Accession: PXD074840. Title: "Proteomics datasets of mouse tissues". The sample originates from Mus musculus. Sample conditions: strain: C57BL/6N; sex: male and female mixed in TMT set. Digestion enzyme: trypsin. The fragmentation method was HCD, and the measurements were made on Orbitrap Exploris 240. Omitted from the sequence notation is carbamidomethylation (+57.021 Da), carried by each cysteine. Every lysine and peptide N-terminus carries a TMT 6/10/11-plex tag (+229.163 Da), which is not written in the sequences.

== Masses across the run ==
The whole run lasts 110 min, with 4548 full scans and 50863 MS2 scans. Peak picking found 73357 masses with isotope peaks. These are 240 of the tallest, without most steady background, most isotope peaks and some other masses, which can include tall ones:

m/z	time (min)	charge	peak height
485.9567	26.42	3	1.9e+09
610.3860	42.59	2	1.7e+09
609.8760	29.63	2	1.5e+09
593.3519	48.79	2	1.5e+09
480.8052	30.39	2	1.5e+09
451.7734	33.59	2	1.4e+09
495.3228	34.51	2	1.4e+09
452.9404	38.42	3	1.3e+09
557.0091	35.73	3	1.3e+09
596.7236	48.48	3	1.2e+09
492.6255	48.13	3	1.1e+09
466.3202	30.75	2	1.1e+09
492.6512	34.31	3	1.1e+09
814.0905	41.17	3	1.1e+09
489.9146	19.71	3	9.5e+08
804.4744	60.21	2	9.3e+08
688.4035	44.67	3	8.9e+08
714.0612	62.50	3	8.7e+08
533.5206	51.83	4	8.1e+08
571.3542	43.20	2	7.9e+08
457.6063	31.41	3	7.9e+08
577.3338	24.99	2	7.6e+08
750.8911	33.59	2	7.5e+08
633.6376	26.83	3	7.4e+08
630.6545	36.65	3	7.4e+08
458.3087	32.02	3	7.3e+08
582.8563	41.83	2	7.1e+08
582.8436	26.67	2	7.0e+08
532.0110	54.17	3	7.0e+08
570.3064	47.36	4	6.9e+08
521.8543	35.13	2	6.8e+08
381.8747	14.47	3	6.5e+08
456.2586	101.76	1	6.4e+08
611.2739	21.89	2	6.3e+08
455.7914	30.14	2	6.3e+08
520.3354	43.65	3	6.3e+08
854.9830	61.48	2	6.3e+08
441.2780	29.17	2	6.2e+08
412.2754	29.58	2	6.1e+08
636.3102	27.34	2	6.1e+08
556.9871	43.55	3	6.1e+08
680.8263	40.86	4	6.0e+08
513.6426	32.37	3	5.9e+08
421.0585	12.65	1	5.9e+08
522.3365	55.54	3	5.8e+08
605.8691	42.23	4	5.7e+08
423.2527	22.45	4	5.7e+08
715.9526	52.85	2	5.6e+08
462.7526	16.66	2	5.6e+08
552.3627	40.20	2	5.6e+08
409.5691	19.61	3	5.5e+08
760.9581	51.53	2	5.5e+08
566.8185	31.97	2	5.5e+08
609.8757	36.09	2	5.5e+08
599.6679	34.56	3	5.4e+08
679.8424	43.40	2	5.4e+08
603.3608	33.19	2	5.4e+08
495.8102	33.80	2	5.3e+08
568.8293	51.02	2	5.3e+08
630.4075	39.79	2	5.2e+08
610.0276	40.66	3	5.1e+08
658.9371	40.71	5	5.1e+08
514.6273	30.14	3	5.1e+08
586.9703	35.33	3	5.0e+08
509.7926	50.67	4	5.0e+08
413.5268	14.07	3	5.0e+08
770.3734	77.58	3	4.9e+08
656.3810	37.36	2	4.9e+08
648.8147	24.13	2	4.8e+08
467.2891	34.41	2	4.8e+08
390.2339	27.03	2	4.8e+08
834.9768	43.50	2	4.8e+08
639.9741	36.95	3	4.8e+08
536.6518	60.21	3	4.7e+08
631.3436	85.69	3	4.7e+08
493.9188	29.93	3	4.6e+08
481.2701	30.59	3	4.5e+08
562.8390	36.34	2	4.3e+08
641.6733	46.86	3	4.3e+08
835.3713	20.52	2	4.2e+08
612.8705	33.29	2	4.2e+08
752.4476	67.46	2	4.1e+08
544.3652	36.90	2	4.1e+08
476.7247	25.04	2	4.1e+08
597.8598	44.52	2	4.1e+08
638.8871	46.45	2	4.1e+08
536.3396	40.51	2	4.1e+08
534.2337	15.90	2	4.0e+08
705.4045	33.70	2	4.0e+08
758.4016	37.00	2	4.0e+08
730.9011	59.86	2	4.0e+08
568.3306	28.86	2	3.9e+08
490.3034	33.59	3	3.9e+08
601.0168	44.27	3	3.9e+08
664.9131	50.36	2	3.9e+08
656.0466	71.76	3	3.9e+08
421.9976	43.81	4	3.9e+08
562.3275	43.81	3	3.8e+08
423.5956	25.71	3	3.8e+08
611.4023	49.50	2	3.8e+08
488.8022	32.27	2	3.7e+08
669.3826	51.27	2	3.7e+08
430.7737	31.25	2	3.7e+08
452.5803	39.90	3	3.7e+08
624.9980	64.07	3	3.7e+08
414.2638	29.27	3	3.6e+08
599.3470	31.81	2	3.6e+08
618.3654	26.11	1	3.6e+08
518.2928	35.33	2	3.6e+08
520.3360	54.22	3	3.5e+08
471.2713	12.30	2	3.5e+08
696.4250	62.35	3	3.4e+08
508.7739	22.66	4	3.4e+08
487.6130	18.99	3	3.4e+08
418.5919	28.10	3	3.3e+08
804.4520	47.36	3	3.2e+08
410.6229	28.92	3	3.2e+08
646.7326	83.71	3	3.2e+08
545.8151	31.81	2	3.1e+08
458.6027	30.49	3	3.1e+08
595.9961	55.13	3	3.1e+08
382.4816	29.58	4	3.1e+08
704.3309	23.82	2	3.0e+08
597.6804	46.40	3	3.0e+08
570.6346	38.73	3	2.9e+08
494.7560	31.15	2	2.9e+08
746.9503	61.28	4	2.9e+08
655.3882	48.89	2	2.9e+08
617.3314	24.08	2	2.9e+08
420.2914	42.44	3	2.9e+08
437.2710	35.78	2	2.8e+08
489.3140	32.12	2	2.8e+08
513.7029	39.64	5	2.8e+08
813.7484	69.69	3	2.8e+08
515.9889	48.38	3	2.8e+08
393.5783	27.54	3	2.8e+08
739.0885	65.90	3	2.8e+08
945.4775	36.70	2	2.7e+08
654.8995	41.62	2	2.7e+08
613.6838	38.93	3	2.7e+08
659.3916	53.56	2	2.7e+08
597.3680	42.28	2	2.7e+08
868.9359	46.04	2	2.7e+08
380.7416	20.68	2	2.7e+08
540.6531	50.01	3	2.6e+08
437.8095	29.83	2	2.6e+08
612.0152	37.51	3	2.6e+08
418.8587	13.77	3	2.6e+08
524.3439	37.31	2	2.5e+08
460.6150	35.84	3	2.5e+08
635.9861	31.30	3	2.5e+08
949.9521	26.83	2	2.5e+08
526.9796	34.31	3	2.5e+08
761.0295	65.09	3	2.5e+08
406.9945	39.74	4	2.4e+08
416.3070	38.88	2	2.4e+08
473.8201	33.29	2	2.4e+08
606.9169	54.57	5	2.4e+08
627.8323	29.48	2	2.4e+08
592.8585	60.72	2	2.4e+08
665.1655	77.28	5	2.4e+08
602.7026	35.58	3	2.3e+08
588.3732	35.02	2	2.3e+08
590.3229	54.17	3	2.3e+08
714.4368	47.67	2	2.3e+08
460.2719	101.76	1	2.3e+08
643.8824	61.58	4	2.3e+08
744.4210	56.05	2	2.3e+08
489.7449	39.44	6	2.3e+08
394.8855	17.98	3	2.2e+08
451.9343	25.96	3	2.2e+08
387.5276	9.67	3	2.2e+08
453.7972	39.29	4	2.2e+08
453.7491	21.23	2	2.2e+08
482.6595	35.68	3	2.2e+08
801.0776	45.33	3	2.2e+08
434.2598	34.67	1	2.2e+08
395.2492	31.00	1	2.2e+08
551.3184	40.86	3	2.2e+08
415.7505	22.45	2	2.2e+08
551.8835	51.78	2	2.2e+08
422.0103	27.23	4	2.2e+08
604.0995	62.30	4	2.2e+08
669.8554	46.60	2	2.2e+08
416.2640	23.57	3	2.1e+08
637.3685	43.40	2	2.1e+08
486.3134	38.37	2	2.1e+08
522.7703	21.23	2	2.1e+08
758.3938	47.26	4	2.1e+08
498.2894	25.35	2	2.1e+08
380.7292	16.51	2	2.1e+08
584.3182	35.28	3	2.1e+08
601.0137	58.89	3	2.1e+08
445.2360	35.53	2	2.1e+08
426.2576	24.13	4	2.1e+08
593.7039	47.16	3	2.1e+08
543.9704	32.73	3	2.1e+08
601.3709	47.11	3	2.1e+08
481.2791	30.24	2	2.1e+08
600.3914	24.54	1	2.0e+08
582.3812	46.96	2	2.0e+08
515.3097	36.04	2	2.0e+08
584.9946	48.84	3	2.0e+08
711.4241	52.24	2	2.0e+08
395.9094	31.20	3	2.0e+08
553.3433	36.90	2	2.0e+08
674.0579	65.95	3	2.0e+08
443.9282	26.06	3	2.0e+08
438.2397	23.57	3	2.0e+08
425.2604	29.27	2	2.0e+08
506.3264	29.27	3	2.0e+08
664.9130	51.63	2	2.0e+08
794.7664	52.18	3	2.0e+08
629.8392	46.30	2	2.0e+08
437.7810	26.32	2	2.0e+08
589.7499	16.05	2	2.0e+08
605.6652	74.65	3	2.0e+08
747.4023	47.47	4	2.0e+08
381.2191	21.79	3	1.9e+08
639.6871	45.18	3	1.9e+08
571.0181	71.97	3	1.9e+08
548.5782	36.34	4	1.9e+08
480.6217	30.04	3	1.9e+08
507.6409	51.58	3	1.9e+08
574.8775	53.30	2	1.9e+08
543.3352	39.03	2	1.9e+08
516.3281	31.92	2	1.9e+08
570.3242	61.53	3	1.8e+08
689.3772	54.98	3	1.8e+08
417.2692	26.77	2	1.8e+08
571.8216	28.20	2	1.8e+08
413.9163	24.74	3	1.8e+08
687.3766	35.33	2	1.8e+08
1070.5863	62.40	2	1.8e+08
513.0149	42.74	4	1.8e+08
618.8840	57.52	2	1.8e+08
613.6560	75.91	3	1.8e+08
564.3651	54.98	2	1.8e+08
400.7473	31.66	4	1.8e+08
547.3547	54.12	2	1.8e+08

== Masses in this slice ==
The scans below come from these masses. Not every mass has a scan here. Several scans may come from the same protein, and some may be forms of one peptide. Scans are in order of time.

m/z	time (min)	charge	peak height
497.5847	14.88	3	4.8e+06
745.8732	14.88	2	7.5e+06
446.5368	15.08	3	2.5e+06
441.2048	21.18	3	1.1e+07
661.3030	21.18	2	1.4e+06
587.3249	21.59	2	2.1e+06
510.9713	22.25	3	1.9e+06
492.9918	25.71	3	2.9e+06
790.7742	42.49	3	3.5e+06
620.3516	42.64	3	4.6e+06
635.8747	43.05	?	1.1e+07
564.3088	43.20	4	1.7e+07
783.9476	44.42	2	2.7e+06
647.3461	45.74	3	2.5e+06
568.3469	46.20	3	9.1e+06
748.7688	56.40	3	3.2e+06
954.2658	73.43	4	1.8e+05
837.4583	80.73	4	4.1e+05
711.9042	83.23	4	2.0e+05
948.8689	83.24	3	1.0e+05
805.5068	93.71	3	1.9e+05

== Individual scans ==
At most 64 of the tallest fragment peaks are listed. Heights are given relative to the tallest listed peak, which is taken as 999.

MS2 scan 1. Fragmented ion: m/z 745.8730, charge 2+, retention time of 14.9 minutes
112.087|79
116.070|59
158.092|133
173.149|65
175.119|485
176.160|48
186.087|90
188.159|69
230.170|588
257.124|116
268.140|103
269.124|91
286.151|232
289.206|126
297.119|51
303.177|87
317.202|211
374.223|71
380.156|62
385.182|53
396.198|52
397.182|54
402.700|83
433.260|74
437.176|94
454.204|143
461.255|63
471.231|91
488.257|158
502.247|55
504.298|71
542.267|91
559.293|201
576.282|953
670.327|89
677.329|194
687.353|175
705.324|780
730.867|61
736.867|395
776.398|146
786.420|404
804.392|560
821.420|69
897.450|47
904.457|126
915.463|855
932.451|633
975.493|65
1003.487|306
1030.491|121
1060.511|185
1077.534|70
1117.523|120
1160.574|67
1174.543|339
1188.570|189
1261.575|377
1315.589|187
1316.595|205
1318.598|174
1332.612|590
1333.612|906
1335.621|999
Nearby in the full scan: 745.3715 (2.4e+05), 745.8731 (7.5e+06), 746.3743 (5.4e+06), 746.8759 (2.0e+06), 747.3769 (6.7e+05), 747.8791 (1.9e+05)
Sequence: SGSDEVQAGQQR
Confidence: 99%
Protein: Complement C3 (C3, P01027)
What each peak is: Imm-R-NH3 = 112.087, y1-NH3 = 158.092, y1 = 175.119, int GQ = 186.087, whole tag = 230.170, int QQ = 257.124, y2-NH3 = 286.151, a1 = 289.206, y2 = 303.177, b1 = 317.202, b2 = 374.223, int QAGQ = 385.182, a3 = 433.260, b3 = 461.255, y4-NH3 = 471.231, y4 = 488.257, y5-NH3 = 542.267, y5 = 559.293, b4 = 576.282, y6-NH3 = 670.327, a5 = 677.329, y6 = 687.353, b5 = 705.324, p-H2O 2+ = 736.867, a6 = 776.398, y7 = 786.420, b6 = 804.392, y8-H2O = 897.450, a7 = 904.457, y8 = 915.463, b7 = 932.451, a8 = 975.493, b8 = 1003.487, y9 = 1030.491, b9 = 1060.511, y10 = 1117.523, a10 = 1160.574, y11 = 1174.543, b10 = 1188.570

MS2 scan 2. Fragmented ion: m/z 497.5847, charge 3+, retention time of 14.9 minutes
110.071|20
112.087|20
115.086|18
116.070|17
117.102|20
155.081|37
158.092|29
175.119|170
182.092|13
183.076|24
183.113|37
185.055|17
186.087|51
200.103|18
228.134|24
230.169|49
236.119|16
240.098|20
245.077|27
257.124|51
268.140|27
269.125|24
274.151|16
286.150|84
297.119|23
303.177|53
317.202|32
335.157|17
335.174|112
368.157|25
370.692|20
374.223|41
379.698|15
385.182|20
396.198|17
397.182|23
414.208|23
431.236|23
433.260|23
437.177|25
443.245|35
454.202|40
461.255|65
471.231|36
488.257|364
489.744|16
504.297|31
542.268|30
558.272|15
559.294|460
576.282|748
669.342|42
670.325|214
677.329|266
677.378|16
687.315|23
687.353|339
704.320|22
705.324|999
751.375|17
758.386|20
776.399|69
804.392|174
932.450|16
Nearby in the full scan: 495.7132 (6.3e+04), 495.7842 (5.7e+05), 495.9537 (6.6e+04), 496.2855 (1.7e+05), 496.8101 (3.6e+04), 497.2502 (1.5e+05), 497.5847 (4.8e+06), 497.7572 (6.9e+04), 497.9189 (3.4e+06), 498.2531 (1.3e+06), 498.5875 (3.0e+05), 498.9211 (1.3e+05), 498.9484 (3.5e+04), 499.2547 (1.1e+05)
Same neutral mass as scan 1, at another charge and at about the same time. The peaks in common include that scan's b5, b6, b7, y1, y2, y4, y5 and y6.
Sequence: SGSDEVQAGQQR
Confidence: 99%
Protein: Complement C3 (C3, P01027)
What each peak is: Imm-R-NH3 = 112.087, y1-NH3 = 158.092, y1 = 175.119, int GQ = 186.087, int QA = 200.103, int VQ = 228.134, whole tag = 230.169, y4-NH3 2+ = 236.119, int DE = 245.077, int QQ = 257.124, y2-NH3 = 286.150, y2 = 303.177, b1 = 317.202, b2 = 374.223, int QAGQ = 385.182, y3-NH3 = 414.208, y3 = 431.236, a3 = 433.260, b3-H2O = 443.245, b3 = 461.255, y4-NH3 = 471.231, y4 = 488.257, y5-NH3 = 542.268, b4-H2O = 558.272, y5 = 559.294, b4 = 576.282, y6-NH3 = 670.325, a5 = 677.329, b5-H2O = 687.315, y6 = 687.353, b5 = 705.324, a6 = 776.399, b6 = 804.392, b7 = 932.450

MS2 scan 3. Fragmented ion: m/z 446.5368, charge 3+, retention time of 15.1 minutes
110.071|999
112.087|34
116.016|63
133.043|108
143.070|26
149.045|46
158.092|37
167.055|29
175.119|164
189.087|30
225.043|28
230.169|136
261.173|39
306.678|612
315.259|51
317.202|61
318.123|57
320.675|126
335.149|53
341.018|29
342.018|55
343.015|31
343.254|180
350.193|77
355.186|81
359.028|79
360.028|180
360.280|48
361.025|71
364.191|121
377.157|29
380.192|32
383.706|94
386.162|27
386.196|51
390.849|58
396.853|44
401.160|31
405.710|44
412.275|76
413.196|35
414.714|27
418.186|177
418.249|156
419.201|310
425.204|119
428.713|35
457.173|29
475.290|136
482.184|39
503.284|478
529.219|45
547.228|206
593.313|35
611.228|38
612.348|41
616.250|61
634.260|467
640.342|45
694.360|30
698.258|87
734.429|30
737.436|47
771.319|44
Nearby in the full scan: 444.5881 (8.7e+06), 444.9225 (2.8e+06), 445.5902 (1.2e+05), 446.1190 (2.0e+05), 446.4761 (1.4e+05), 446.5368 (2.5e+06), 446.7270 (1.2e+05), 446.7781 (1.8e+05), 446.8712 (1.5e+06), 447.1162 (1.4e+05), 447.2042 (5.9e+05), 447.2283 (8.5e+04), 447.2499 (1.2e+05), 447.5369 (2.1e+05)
Sequence: LCHSEM[Oxidation]CR
Confidence: 99%
Protein: Complement C3 (C3, P01027)
What each peak is: Imm-H = 110.071, Imm-R-NH3 = 112.087, Imm-C(cam) = 133.043, y1-NH3 = 158.092, y1 = 175.119, whole tag = 230.169, a1 = 315.259, y2-NH3 = 318.123, b3 2+ = 320.675, y2 = 335.149, b1 = 343.254, b4-H2O 2+ = 355.186, b4 2+ = 364.191, y3-CH4SO = 418.186, p-CH4SO 3+ = 425.204, b5 2+ = 428.713, a2 = 475.290, y3 = 482.184, b2 = 503.284, y4-CH4SO = 547.228, y4 = 611.228, a3 = 612.348, y5-CH4SO = 634.260, b3 = 640.342, y5 = 698.258, y6-CH4SO = 771.319

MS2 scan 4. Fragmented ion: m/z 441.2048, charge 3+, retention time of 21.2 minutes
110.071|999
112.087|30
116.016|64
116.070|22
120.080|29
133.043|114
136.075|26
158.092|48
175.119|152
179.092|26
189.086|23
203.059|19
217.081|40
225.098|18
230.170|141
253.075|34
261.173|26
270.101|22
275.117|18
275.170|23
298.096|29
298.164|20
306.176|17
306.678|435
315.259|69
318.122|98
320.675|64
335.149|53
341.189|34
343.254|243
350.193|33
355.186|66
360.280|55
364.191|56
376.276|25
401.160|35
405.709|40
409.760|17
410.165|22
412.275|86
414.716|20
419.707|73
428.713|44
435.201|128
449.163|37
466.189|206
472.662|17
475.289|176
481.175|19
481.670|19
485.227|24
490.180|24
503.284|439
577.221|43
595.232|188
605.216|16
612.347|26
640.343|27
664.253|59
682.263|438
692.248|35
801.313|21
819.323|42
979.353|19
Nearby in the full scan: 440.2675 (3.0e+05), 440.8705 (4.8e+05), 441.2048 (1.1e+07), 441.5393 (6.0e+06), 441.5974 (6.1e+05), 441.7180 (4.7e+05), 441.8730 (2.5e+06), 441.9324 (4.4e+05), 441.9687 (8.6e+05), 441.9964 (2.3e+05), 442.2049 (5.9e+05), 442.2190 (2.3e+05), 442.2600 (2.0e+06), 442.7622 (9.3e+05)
Relative to scan 3, this peptide measures about 16.00 Da lighter. Shared peaks include that scan's b1, b2, b3, b3 2+, b4 2+, b5 2+, y1 and y2. Shifted by that mass: scan 3's y3 to 466.189, y4 to 595.232, y5 to 682.263.
Sequence: LCHSEMCR
Confidence: 99%
Protein: Complement C3 (C3, P01027)
What each peak is: Imm-H = 110.071, Imm-R-NH3 = 112.087, Imm-C(cam) = 133.043, y1-NH3 = 158.092, y1 = 175.119, int SE-CO = 189.086, int SE = 217.081, int HS = 225.098, whole tag = 230.170, int CH-CO = 270.101, int CH = 298.096, a1 = 315.259, y2-NH3 = 318.122, b3 2+ = 320.675, y2 = 335.149, b1 = 343.254, b4-H2O 2+ = 355.186, b4 2+ = 364.191, y6-H2O 2+ = 401.160, y6 2+ = 410.165, b5-H2O 2+ = 419.707, b5 2+ = 428.713, p-H2O 3+ = 435.201, y3-NH3 = 449.163, y3 = 466.189, a2 = 475.289, y7-H2O 2+ = 481.175, y7-NH3 2+ = 481.670, b6-H2O 2+ = 485.227, y7 2+ = 490.180, b2 = 503.284, y4-H2O = 577.221, y4 = 595.232, a3 = 612.347, b3 = 640.343, y5-H2O = 664.253, y5 = 682.263, y6-H2O = 801.313, y6 = 819.323, y7 = 979.353

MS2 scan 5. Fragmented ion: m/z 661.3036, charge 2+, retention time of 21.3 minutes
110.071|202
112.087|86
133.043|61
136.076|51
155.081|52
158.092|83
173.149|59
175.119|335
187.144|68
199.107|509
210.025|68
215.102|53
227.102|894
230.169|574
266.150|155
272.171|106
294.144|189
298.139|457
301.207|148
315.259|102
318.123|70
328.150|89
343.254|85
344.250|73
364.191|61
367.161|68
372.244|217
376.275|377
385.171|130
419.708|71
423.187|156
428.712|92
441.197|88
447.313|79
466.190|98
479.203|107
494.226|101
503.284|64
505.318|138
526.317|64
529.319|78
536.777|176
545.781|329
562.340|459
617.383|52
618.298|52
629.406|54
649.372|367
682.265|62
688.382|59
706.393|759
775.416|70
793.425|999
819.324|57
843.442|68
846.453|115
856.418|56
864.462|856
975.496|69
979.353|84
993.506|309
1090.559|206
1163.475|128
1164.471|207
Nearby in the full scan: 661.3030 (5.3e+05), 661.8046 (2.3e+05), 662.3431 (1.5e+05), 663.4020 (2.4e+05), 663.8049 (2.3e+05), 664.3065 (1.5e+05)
Same neutral mass as scan 4, in a different charge state and at about the same time. Recurring here: that scan's b2, b4 2+, b5 2+, y1, y3, y5, y6 and y7.
Sequence: LCHSEMCR
Confidence: 90%
Protein: Complement C3 (C3, P01027)
What each peak is: Imm-H = 110.071, Imm-R-NH3 = 112.087, Imm-C(cam) = 133.043, y1-NH3 = 158.092, y1 = 175.119, whole tag = 230.169, a1 = 315.259, y2-NH3 = 318.123, b1 = 343.254, b4 2+ = 364.191, b5-H2O 2+ = 419.708, b5 2+ = 428.712, y3 = 466.190, b2 = 503.284, y5 = 682.265, y6 = 819.324, b5 = 856.418, y7 = 979.353

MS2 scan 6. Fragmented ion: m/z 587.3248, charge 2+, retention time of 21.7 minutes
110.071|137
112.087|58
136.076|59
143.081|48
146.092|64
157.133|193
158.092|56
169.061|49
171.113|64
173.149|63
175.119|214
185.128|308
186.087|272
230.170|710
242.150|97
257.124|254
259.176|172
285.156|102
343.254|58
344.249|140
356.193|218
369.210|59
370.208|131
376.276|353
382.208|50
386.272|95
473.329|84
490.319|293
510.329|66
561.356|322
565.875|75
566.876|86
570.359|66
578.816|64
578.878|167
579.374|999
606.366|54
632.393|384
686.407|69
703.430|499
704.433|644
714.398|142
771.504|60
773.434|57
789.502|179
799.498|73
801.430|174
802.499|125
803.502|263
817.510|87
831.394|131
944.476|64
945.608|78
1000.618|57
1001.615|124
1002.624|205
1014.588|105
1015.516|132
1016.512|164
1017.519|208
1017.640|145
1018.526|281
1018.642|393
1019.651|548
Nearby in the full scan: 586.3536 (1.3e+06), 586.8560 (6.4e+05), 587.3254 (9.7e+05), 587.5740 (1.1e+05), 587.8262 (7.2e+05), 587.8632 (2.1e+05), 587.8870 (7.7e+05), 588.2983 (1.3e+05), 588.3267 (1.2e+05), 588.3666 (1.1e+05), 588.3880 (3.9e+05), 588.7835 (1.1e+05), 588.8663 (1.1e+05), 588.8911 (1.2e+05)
Sequence: LNEQSPTR
Confidence: 90%
Protein: Vesicle-trafficking protein SEC22b (Sec22b, O08547)
What each peak is: Imm-R-NH3 = 112.087, y1-NH3 = 158.092, y1 = 175.119, whole tag = 230.170, b1 = 343.254, y3-NH3 = 356.193, p-NH3 2+ = 578.816, a4 = 686.407, b4 = 714.398, a5 = 773.434, b5 = 801.430, y7 = 831.394

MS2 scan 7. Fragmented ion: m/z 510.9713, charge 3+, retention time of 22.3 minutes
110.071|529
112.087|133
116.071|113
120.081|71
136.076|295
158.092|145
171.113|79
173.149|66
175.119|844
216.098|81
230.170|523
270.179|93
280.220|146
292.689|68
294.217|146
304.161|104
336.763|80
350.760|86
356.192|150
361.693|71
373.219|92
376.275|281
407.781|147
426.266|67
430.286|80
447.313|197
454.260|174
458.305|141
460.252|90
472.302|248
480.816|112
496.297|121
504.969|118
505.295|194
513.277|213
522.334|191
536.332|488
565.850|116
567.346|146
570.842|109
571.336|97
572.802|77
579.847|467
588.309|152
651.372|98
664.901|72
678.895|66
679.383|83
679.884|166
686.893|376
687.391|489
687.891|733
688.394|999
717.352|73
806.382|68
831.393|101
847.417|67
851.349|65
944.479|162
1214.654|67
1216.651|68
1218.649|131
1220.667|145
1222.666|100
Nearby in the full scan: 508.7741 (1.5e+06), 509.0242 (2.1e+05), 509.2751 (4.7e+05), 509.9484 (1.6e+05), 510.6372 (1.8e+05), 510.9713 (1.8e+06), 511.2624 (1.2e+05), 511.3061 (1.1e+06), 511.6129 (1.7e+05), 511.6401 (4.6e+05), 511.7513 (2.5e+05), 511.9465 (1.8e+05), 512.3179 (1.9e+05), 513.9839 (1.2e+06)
Sequence: KLNEQSPTR
Confidence: 99%
Protein: Vesicle-trafficking protein SEC22b (Sec22b, O08547)
What each peak is: Imm-R-NH3 = 112.087, y1-NH3 = 158.092, y1 = 175.119, whole tag = 230.170, b1 2+ = 294.217, b2 2+ = 350.760, y3-NH3 = 356.192, y3 = 373.219, b3 2+ = 407.781, y4 = 460.252, b4 2+ = 472.302, p-H2O 3+ = 504.969, p-NH3 3+ = 505.295, b5 2+ = 536.332, b6-H2O 2+ = 570.842, b6-NH3 2+ = 571.336, b6 2+ = 579.847, y5 = 588.309, b8 2+ = 678.895, y6 = 717.352, y7 = 831.393, y8 = 944.479

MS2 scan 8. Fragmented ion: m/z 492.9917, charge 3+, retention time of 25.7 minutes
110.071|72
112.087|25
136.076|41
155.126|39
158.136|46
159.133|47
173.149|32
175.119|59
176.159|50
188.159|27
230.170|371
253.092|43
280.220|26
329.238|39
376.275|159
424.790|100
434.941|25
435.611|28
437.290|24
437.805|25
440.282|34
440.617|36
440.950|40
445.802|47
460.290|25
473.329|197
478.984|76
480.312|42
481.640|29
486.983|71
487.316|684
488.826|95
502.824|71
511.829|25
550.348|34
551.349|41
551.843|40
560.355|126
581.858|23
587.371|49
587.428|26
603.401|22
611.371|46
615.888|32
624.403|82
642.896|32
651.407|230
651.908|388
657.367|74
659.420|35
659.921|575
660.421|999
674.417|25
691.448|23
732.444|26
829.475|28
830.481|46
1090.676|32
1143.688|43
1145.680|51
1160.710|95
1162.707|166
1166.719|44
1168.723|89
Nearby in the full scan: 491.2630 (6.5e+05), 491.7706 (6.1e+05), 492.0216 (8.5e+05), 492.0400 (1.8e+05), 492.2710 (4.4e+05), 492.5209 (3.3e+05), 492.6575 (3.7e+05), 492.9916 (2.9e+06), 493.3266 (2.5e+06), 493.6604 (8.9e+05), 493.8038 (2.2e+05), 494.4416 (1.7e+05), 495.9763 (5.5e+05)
Sequence: no confident match

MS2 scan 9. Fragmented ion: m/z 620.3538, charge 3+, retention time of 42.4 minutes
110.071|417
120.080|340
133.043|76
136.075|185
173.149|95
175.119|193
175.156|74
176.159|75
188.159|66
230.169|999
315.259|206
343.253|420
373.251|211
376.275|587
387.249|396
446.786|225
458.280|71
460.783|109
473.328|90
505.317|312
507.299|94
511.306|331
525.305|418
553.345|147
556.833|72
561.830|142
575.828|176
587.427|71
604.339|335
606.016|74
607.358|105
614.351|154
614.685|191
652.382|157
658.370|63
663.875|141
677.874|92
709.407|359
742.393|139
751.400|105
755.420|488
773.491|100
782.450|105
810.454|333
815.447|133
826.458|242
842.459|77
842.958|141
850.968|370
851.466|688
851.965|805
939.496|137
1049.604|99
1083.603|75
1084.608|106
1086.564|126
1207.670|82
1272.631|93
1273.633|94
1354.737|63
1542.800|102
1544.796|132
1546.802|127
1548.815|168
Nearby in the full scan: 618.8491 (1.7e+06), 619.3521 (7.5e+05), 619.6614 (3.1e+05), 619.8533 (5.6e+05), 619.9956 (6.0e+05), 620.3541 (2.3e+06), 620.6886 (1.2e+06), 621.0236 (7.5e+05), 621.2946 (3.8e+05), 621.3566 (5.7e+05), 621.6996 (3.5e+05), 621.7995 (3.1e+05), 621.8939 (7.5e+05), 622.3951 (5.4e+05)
Sequence: KGEFETGFEK
Confidence: 99%
Protein: Eukaryotic peptide chain release factor GTP-binding subunit ERF3A (Gspt1, Q8R050) (or a close relative)
What each peak is: Imm-F = 120.080, whole tag = 230.169, y1 = 376.275, b3 2+ = 387.249, b4 2+ = 460.783, y2 = 505.317, b5 2+ = 525.305, b6 2+ = 575.828, b1 = 587.427, b7 2+ = 604.339, p-H2O 3+ = 614.351, p-H2O 3+ isotope = 614.685, y3 = 652.382, b8 2+ = 677.874, y4 = 709.407, b9 2+ = 742.393, b3 = 773.491, y5 = 810.454, y6 = 939.496, b5 = 1049.604, y7 = 1086.564, b7 = 1207.670, y9 = 1272.631, y9 isotope = 1273.633, b8 = 1354.737

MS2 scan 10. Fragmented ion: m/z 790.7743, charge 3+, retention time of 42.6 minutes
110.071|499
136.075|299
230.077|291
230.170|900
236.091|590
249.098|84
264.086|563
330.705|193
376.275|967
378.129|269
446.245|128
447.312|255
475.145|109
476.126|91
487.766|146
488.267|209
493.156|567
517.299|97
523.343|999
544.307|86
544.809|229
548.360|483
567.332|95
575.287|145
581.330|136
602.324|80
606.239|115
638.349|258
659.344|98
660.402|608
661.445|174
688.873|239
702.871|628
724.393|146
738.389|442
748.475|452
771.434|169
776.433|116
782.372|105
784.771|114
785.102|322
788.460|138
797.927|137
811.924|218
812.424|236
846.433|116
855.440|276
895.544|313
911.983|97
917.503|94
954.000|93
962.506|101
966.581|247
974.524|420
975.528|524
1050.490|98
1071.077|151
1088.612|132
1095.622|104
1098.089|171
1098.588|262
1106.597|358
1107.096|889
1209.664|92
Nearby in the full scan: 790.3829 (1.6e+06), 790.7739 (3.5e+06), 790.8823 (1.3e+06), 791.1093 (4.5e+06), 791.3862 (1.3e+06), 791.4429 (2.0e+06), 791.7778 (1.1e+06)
Sequence: SEETKQNEAFSLTAK
Confidence: 99%
Protein: Complement C3 (C3, P01027)
What each peak is: whole tag = 230.170, y1 = 376.275, b2 = 446.245, y2 = 447.312, b5 2+ = 517.299, y3 = 548.360, b3 = 575.287, b6 2+ = 581.330, b7 2+ = 638.349, y4 = 661.445, b8 2+ = 702.871, b9 2+ = 738.389, y5 = 748.475, p-H2O 3+ = 784.771, p-NH3 3+ = 785.102, b10 2+ = 811.924, b10 2+ isotope = 812.424, b11-H2O 2+ = 846.433, b11 2+ = 855.440, y6 = 895.544, b12 2+ = 911.983, b13-NH3 2+ = 954.000, b13 2+ = 962.506, y7 = 966.581, y8 = 1095.622, y9 = 1209.664

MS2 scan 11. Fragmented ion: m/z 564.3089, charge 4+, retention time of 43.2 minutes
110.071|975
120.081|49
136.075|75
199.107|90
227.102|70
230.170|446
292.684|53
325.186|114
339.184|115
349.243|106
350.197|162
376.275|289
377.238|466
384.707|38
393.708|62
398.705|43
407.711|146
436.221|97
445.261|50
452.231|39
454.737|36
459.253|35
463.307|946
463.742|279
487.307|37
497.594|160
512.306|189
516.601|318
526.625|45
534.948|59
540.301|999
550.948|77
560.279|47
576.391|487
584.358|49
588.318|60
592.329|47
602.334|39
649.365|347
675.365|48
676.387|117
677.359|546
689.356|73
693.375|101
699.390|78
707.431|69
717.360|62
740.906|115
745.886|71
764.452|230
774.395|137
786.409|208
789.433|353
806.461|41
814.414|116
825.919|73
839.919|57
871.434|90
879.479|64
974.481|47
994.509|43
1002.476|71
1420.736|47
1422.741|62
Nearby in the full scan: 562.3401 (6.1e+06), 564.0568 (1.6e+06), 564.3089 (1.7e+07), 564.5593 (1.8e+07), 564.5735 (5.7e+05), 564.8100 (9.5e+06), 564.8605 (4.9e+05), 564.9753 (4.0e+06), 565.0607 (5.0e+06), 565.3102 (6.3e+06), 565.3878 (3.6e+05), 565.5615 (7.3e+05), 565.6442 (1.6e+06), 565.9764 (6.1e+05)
Sequence: FYHPEKDDGMLSK
Confidence: 99%
Protein: Complement C3 (C3, P01027)
What each peak is: Imm-H = 110.071, Imm-F = 120.081, Imm-Y = 136.075, int PE-CO = 199.107, int PE = 227.102, whole tag = 230.170, b3 2+ = 339.184, a1 = 349.243, y1 = 376.275, b1 = 377.238, b5 2+ = 452.231, b7 3+ = 459.253, y2 = 463.307, int EK = 487.307, b8 3+ = 497.594, a2 = 512.306, b9 3+ = 516.601, y10 3+ = 526.625, b2 = 540.301, b10 3+ = 560.279, y3 = 576.391, int PEK = 584.358, int KDD = 588.318, int EKD = 602.334, a3 = 649.365, y8 2+ = 676.387, b3 = 677.359, int PEKD = 699.390, y4 = 707.431, int EKDD = 717.360, y9 2+ = 740.906, b8 2+ = 745.886, y5 = 764.452, b9 2+ = 774.395, y10 2+ = 789.433, int PEKDD = 814.414, b10 2+ = 839.919, int PEKDDG = 871.434, y6 = 879.479, y7 = 994.509
Probably co-isolated: SQFTITPGSEQIR (3+, m/z 564.98): b2 = 445.261, b3 = 592.329, y6 = 689.356, b4 = 693.375, y7 = 786.409, b5 = 806.461

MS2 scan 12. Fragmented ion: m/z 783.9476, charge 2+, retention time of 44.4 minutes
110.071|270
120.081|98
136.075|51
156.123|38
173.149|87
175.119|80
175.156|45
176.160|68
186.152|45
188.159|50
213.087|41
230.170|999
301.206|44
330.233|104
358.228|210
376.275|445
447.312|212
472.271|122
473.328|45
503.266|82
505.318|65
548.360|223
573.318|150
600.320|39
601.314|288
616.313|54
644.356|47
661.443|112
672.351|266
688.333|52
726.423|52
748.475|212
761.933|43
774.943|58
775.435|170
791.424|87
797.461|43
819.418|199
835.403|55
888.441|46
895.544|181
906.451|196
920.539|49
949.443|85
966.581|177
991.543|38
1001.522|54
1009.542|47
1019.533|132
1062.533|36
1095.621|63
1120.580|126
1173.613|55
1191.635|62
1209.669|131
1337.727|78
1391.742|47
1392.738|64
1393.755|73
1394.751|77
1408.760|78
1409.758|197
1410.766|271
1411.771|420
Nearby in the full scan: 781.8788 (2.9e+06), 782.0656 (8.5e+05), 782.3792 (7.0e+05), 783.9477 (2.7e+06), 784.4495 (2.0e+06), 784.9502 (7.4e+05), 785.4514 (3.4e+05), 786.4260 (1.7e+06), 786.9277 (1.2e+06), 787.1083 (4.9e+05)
Against scan 10, the neutral mass is about 803.42 Da lighter. Shared peaks include scan 10's y2, y3, y4, y5, y6, y7, y8 and y9.
Sequence: QNEAFSLTAK
Confidence: 99%
Protein: Complement C3 (C3, P01027)
What each peak is: Imm-F = 120.081, whole tag = 230.170, a1 = 330.233, b1 = 358.228, y1 = 376.275, y2 = 447.312, b2 = 472.271, y3 = 548.360, a3 = 573.318, b3 = 601.314, a4 = 644.356, y4 = 661.443, b4 = 672.351, y5 = 748.475, p-H2O 2+ = 774.943, p-NH3 2+ = 775.435, a5 = 791.424, b5 = 819.418, b6-H2O = 888.441, y6 = 895.544, b6 = 906.451, y7 = 966.581, a7 = 991.543, b7-H2O = 1001.522, b7 = 1019.533, y8 = 1095.621, b8 = 1120.580, b9-H2O = 1173.613, y9 = 1209.669

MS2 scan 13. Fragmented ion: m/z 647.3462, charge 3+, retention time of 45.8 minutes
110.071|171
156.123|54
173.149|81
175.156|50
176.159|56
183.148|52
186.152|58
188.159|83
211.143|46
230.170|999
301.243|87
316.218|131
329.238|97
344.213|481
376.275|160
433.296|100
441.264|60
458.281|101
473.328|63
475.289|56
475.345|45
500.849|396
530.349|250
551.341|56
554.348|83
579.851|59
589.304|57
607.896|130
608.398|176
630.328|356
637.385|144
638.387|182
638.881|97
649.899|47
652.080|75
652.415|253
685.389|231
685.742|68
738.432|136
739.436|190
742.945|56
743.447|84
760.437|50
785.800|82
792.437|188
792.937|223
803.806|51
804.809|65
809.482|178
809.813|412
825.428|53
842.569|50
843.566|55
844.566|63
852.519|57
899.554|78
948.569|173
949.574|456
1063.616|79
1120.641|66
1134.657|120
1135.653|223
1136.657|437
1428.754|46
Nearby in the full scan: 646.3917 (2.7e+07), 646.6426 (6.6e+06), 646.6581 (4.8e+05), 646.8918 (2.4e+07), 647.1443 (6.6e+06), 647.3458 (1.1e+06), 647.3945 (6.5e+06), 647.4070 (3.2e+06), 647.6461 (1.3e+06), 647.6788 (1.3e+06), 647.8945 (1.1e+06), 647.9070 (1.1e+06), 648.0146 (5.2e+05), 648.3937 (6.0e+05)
Sequence: not identified

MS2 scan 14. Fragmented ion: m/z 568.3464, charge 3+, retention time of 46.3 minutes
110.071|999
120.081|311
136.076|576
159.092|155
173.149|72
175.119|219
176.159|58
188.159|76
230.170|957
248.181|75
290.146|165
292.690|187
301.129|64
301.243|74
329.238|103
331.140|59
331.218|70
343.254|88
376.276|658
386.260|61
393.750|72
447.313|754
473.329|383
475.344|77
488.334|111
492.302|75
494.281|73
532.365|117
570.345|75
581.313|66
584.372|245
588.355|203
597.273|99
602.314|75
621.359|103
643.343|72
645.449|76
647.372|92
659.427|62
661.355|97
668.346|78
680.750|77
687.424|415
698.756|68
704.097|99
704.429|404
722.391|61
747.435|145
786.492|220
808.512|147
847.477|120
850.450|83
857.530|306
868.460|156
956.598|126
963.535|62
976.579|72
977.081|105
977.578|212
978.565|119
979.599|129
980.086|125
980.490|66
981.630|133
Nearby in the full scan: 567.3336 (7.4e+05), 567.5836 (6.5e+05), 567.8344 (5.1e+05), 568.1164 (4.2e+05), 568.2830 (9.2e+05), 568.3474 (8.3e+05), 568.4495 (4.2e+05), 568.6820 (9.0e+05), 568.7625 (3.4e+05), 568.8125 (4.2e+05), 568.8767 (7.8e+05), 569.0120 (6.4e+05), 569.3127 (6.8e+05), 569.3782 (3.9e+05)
Sequence: GTLSVVAVYHAK
Confidence: 99%
Protein: Complement C3 (C3, P01027)
What each peak is: Imm-H = 110.071, Imm-Y = 136.076, whole tag = 230.170, y3 2+ = 292.690, int YH = 301.129, y1 = 376.276, y2 = 447.313, a3 = 473.329, b4-H2O = 570.345, y3 = 584.372, b4 = 588.355, a5 = 659.427, b5 = 687.424, y4 = 747.435, b6 = 786.492, b7 = 857.530, b8 = 956.598

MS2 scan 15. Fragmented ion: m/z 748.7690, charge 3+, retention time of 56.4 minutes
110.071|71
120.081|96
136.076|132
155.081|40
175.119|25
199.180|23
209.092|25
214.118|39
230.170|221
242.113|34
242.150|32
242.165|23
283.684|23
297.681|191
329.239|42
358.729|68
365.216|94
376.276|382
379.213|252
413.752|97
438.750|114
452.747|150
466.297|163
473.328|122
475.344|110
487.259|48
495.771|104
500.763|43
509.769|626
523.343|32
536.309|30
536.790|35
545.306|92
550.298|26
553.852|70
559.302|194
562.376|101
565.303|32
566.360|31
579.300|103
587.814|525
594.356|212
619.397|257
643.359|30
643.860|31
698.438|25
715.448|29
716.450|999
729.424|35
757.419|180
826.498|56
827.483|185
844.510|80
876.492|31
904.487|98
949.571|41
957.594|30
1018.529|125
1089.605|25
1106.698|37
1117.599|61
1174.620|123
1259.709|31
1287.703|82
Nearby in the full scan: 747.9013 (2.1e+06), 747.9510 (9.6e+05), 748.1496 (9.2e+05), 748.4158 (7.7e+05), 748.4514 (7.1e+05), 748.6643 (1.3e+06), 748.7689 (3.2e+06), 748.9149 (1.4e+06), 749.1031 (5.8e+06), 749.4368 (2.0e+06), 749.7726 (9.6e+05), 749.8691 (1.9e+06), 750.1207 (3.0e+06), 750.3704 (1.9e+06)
Sequence: VHQYFNVGLIQPGSVK
Confidence: 99%
Protein: Complement C3 (C3, P01027)
What each peak is: Imm-H = 110.071, Imm-F = 120.081, Imm-Y = 136.076, int PG = 155.081, int NV = 214.118, whole tag = 230.170, int PGS = 242.113, int IQ = 242.150, b3 2+ = 297.681, b1 = 329.239, y5 2+ = 358.729, y1 = 376.276, b4 2+ = 379.213, y6-H2O 2+ = 413.752, b5 2+ = 452.747, b2 = 466.297, y2 = 475.344, b6-H2O 2+ = 500.763, b6 2+ = 509.769, b7-H2O 2+ = 550.298, b7 2+ = 559.302, y3 = 562.376, a3 = 566.360, b8-NH3 2+ = 579.300, b8 2+ = 587.814, b3 = 594.356, y4 = 619.397, y5-H2O = 698.438, y5 = 716.450, a4 = 729.424, b4 = 757.419, y6-H2O = 826.498, y6-NH3 = 827.483, y6 = 844.510, a5 = 876.492, b5 = 904.487, y7 = 957.594, b6 = 1018.529, a7 = 1089.605, b7 = 1117.599, b8 = 1174.620, a9 = 1259.709, b9 = 1287.703

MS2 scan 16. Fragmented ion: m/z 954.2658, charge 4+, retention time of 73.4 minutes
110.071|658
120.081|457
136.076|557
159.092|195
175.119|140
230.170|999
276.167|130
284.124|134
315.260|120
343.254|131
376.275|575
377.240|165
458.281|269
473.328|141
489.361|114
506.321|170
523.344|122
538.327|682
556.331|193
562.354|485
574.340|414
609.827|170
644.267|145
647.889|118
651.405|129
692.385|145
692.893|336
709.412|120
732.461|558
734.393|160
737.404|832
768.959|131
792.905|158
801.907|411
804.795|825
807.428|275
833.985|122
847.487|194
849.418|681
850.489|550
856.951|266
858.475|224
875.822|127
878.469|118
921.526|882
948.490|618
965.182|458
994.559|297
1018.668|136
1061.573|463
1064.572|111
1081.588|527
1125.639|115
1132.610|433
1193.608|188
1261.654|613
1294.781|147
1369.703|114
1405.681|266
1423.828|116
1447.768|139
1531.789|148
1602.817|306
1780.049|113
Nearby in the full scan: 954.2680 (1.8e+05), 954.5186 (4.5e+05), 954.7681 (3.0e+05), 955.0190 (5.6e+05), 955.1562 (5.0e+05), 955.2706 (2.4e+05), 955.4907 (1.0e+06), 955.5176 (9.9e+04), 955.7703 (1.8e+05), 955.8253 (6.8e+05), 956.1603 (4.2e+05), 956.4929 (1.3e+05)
Sequence: GSVTYIAPPGNYDASDVVLELEFEGVKEK
Confidence: 90%
Protein: V-type proton ATPase catalytic subunit A (Atp6v1a, P50516)
What each peak is: Imm-F = 120.081, Imm-Y = 136.076, whole tag = 230.170, y1 = 376.275, b4-H2O = 556.331, b4 = 574.340, int PPGNYD = 644.267, y7 2+ = 647.889, a5 = 709.412, b5 = 737.404, y9 2+ = 768.959, b6 = 850.489, b7 = 921.526, y22 3+ = 965.182, y5 = 1018.668, y16 2+ = 1125.639, y7 = 1294.781, y8 = 1423.828
Probably co-isolated: IDFEDVIAEPEGTHSFDGIWK (3+, m/z 955.16): b2 = 458.281, y2 = 562.354, y4 = 732.461, b4 = 734.393, y5 = 847.487, b5 = 849.418, b6 = 948.490, y6 = 994.559, b7 = 1061.573, y7 = 1081.588, b8 = 1132.610, b9 = 1261.654, y12 = 1602.817

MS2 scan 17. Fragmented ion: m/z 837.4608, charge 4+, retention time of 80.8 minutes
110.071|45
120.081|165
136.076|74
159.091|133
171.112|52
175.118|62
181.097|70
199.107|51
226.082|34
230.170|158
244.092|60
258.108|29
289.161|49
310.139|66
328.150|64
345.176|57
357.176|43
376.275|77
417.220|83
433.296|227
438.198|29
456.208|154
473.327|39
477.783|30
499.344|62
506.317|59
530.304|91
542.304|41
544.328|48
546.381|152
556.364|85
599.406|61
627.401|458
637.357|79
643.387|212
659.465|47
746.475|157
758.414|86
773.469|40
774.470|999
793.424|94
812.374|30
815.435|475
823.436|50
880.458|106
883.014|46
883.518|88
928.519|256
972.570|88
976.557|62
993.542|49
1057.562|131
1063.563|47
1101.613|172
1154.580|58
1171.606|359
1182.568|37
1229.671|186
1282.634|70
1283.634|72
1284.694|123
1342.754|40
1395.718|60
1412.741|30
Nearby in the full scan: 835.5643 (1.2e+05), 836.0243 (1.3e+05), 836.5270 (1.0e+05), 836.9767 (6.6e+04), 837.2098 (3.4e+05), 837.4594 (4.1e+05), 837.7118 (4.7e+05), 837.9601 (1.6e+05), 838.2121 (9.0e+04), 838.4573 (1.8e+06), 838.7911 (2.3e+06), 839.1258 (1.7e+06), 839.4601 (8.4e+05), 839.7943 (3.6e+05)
Sequence: YLMWGLSSDLWGEKPNTSYIIGK picked at isotope +1
Confidence: 98%
Protein: Complement C3 (C3, P01027)
What each peak is: Imm-Y = 136.076, Imm-W = 159.091, whole tag = 230.170, y1 = 376.275, y2 = 433.296, b2 = 506.317, y3 = 546.381, b3 = 637.357, y4 = 659.465, b4 = 823.436, b5 = 880.458, y12 2+ = 883.014, y12 2+ isotope = 883.518, b6 = 993.542, b9 = 1282.634, b9 isotope = 1283.634, b10 = 1395.718

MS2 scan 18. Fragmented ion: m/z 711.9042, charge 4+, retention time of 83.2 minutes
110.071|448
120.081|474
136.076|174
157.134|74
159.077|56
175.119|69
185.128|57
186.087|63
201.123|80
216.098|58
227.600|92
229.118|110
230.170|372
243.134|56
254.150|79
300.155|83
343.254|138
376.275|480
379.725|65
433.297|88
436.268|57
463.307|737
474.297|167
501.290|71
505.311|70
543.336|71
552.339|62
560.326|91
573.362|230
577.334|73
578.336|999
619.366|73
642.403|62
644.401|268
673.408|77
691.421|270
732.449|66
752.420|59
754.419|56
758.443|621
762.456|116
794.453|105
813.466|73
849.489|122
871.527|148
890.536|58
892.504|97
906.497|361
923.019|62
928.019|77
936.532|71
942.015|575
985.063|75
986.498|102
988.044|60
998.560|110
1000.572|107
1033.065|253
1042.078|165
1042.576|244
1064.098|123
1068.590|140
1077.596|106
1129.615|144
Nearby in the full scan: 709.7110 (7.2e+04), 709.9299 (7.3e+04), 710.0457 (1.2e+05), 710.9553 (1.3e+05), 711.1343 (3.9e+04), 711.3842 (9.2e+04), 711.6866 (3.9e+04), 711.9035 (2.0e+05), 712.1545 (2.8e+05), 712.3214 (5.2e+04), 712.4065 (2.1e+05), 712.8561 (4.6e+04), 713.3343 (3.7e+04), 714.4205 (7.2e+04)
Sequence: IMVANIEEVLQRGEALSALDSK
Confidence: 99%
Protein: Vesicle-trafficking protein SEC22b (Sec22b, O08547)
What each peak is: int AL-CO = 157.134, int SA = 159.077, int AL = 185.128, int AN = 186.087, int LS = 201.123, int EV = 229.118, whole tag = 230.170, int IE = 243.134, int ALD = 300.155, b1 = 343.254, y1 = 376.275, y2 = 463.307, b2 = 474.297, y3-H2O = 560.326, b3 = 573.362, y3 = 578.336, b4 = 644.401, y4-H2O = 673.408, y4 = 691.421, y12 2+ = 752.420, b5 = 758.443, y5 = 762.456, b12 2+ = 813.466, y6 = 849.489, b6 = 871.527, b14 2+ = 906.497, y15 2+ = 923.019, b15 2+ = 942.015, b16 2+ = 998.560, b7 = 1000.572, b17-H2O 2+ = 1033.065, b17 2+ = 1042.078, b17 2+ isotope = 1042.576, b18-H2O 2+ = 1068.590, b18 2+ = 1077.596, b8 = 1129.615

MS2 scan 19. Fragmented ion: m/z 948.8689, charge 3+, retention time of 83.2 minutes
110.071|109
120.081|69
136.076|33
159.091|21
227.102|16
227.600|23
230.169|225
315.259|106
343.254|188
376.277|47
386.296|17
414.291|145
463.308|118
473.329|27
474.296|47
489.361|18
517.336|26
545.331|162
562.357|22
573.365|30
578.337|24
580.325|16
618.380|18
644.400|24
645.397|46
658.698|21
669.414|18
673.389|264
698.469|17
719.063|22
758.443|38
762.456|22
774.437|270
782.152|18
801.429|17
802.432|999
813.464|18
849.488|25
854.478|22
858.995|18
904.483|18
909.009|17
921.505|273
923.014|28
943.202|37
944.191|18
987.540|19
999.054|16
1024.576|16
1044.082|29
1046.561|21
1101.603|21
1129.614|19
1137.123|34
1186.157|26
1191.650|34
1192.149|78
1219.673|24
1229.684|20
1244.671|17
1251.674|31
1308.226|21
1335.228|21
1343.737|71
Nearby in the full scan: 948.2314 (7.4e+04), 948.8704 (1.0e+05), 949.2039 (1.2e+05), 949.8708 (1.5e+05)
The same neutral mass as scan 18, at another charge and at about the same time. Recurring here: that scan's b8, b12 2+, y1, y2, y3, y5, y6 and y15 2+.
Sequence: IMVANIEEVLQRGEALSALDSK
Confidence: 99%
Protein: Vesicle-trafficking protein SEC22b (Sec22b, O08547)
What each peak is: whole tag = 230.169, a1 = 315.259, b1 = 343.254, y1 = 376.277, y2 = 463.308, b2 = 474.296, b3 = 573.365, y3 = 578.337, b4 = 644.400, b5 = 758.443, y5 = 762.456, b12 2+ = 813.464, y6 = 849.488, y15 2+ = 923.014, p-NH3 3+ = 943.202, y16 2+ = 987.540, y17 2+ = 1044.082, b8 = 1129.614, y20 2+ = 1186.157, b20 2+ = 1191.650, b20 2+ isotope = 1192.149, y10 = 1219.673, y21 2+ = 1251.674

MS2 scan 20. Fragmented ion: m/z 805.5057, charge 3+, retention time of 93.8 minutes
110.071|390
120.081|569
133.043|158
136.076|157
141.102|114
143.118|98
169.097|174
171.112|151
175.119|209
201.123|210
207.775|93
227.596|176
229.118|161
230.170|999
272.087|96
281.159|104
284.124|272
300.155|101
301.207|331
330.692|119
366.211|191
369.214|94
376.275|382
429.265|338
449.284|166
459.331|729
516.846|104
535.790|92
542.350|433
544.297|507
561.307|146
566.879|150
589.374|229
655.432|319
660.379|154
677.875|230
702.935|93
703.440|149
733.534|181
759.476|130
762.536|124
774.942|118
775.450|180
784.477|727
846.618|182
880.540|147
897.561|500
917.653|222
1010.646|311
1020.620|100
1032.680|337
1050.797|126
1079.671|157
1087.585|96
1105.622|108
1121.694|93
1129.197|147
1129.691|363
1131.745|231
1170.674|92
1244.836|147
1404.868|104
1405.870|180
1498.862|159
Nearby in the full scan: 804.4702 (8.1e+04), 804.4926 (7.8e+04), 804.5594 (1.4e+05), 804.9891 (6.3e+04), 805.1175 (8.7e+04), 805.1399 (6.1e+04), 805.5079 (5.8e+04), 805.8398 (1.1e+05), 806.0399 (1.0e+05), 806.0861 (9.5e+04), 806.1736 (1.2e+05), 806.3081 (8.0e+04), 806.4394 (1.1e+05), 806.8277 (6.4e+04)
Sequence: AQIIELLCIVDALKK
Confidence: 99%
Protein: CD2-associated protein (Cd2ap, Q9JLQ0)
What each peak is: Imm-C(cam) = 133.043, whole tag = 230.170, int DAL = 300.155, b1 = 301.207, y1 = 376.275, b2 = 429.265, y4 2+ = 459.331, y5 2+ = 516.846, b3 = 542.350, b4 = 655.432, y8 2+ = 702.935, y8 2+ isotope = 703.440, y2 = 733.534, y9 2+ = 759.476, b5 = 784.477, y3 = 846.618, y11 2+ = 880.540, b6 = 897.561, y4 = 917.653, b7 = 1010.646, y5 = 1032.680, y6 = 1131.745, b8 = 1170.674, y7 = 1244.836, y8 = 1404.868

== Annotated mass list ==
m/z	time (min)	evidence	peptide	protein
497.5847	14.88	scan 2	SGSDEVQAGQQR	C3
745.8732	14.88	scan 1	SGSDEVQAGQQR	C3
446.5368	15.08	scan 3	LCHSEM[Oxidation]CR	C3
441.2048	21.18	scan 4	LCHSEMCR	C3
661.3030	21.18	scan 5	LCHSEMCR	C3
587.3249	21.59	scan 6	LNEQSPTR	Sec22b
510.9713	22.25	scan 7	KLNEQSPTR	Sec22b
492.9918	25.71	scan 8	unknown	-
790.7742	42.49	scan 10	SEETKQNEAFSLTAK	C3
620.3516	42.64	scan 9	KGEFETGFEK	Gspt1 (or a close relative)
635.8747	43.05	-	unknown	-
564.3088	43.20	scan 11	FYHPEKDDGMLSK	C3
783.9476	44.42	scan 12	QNEAFSLTAK	C3
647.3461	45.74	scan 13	unknown	-
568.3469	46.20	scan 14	GTLSVVAVYHAK	C3
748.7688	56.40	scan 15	VHQYFNVGLIQPGSVK	C3
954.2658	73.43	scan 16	GSVTYIAPPGNYDASDVVLELEFEGVKEK	Atp6v1a
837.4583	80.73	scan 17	YLMWGLSSDLWGEKPNTSYIIGK picked at isotope +1	C3
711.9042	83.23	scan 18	IMVANIEEVLQRGEALSALDSK	Sec22b
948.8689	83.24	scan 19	IMVANIEEVLQRGEALSALDSK	Sec22b
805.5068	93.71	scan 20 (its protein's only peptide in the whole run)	AQIIELLCIVDALKK	Cd2ap (rests on one peptide)

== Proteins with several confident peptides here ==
- Scans 1, 2, 3, 4, 5, 10, 11, 12, 14, 15 and 17: 8 peptides of Complement C3 (C3, P01027). These scans cover residues 1321-1335, 1340-1351, 1463-1478, 1492-1512, 1571-1582 and 1602-1624 of its 1663 residues.
- Scans 6, 7, 18 and 19: 3 peptides of Vesicle-trafficking protein SEC22b (Sec22b, O08547). These scans cover residues 43-51 and 148-169 of its 215 residues.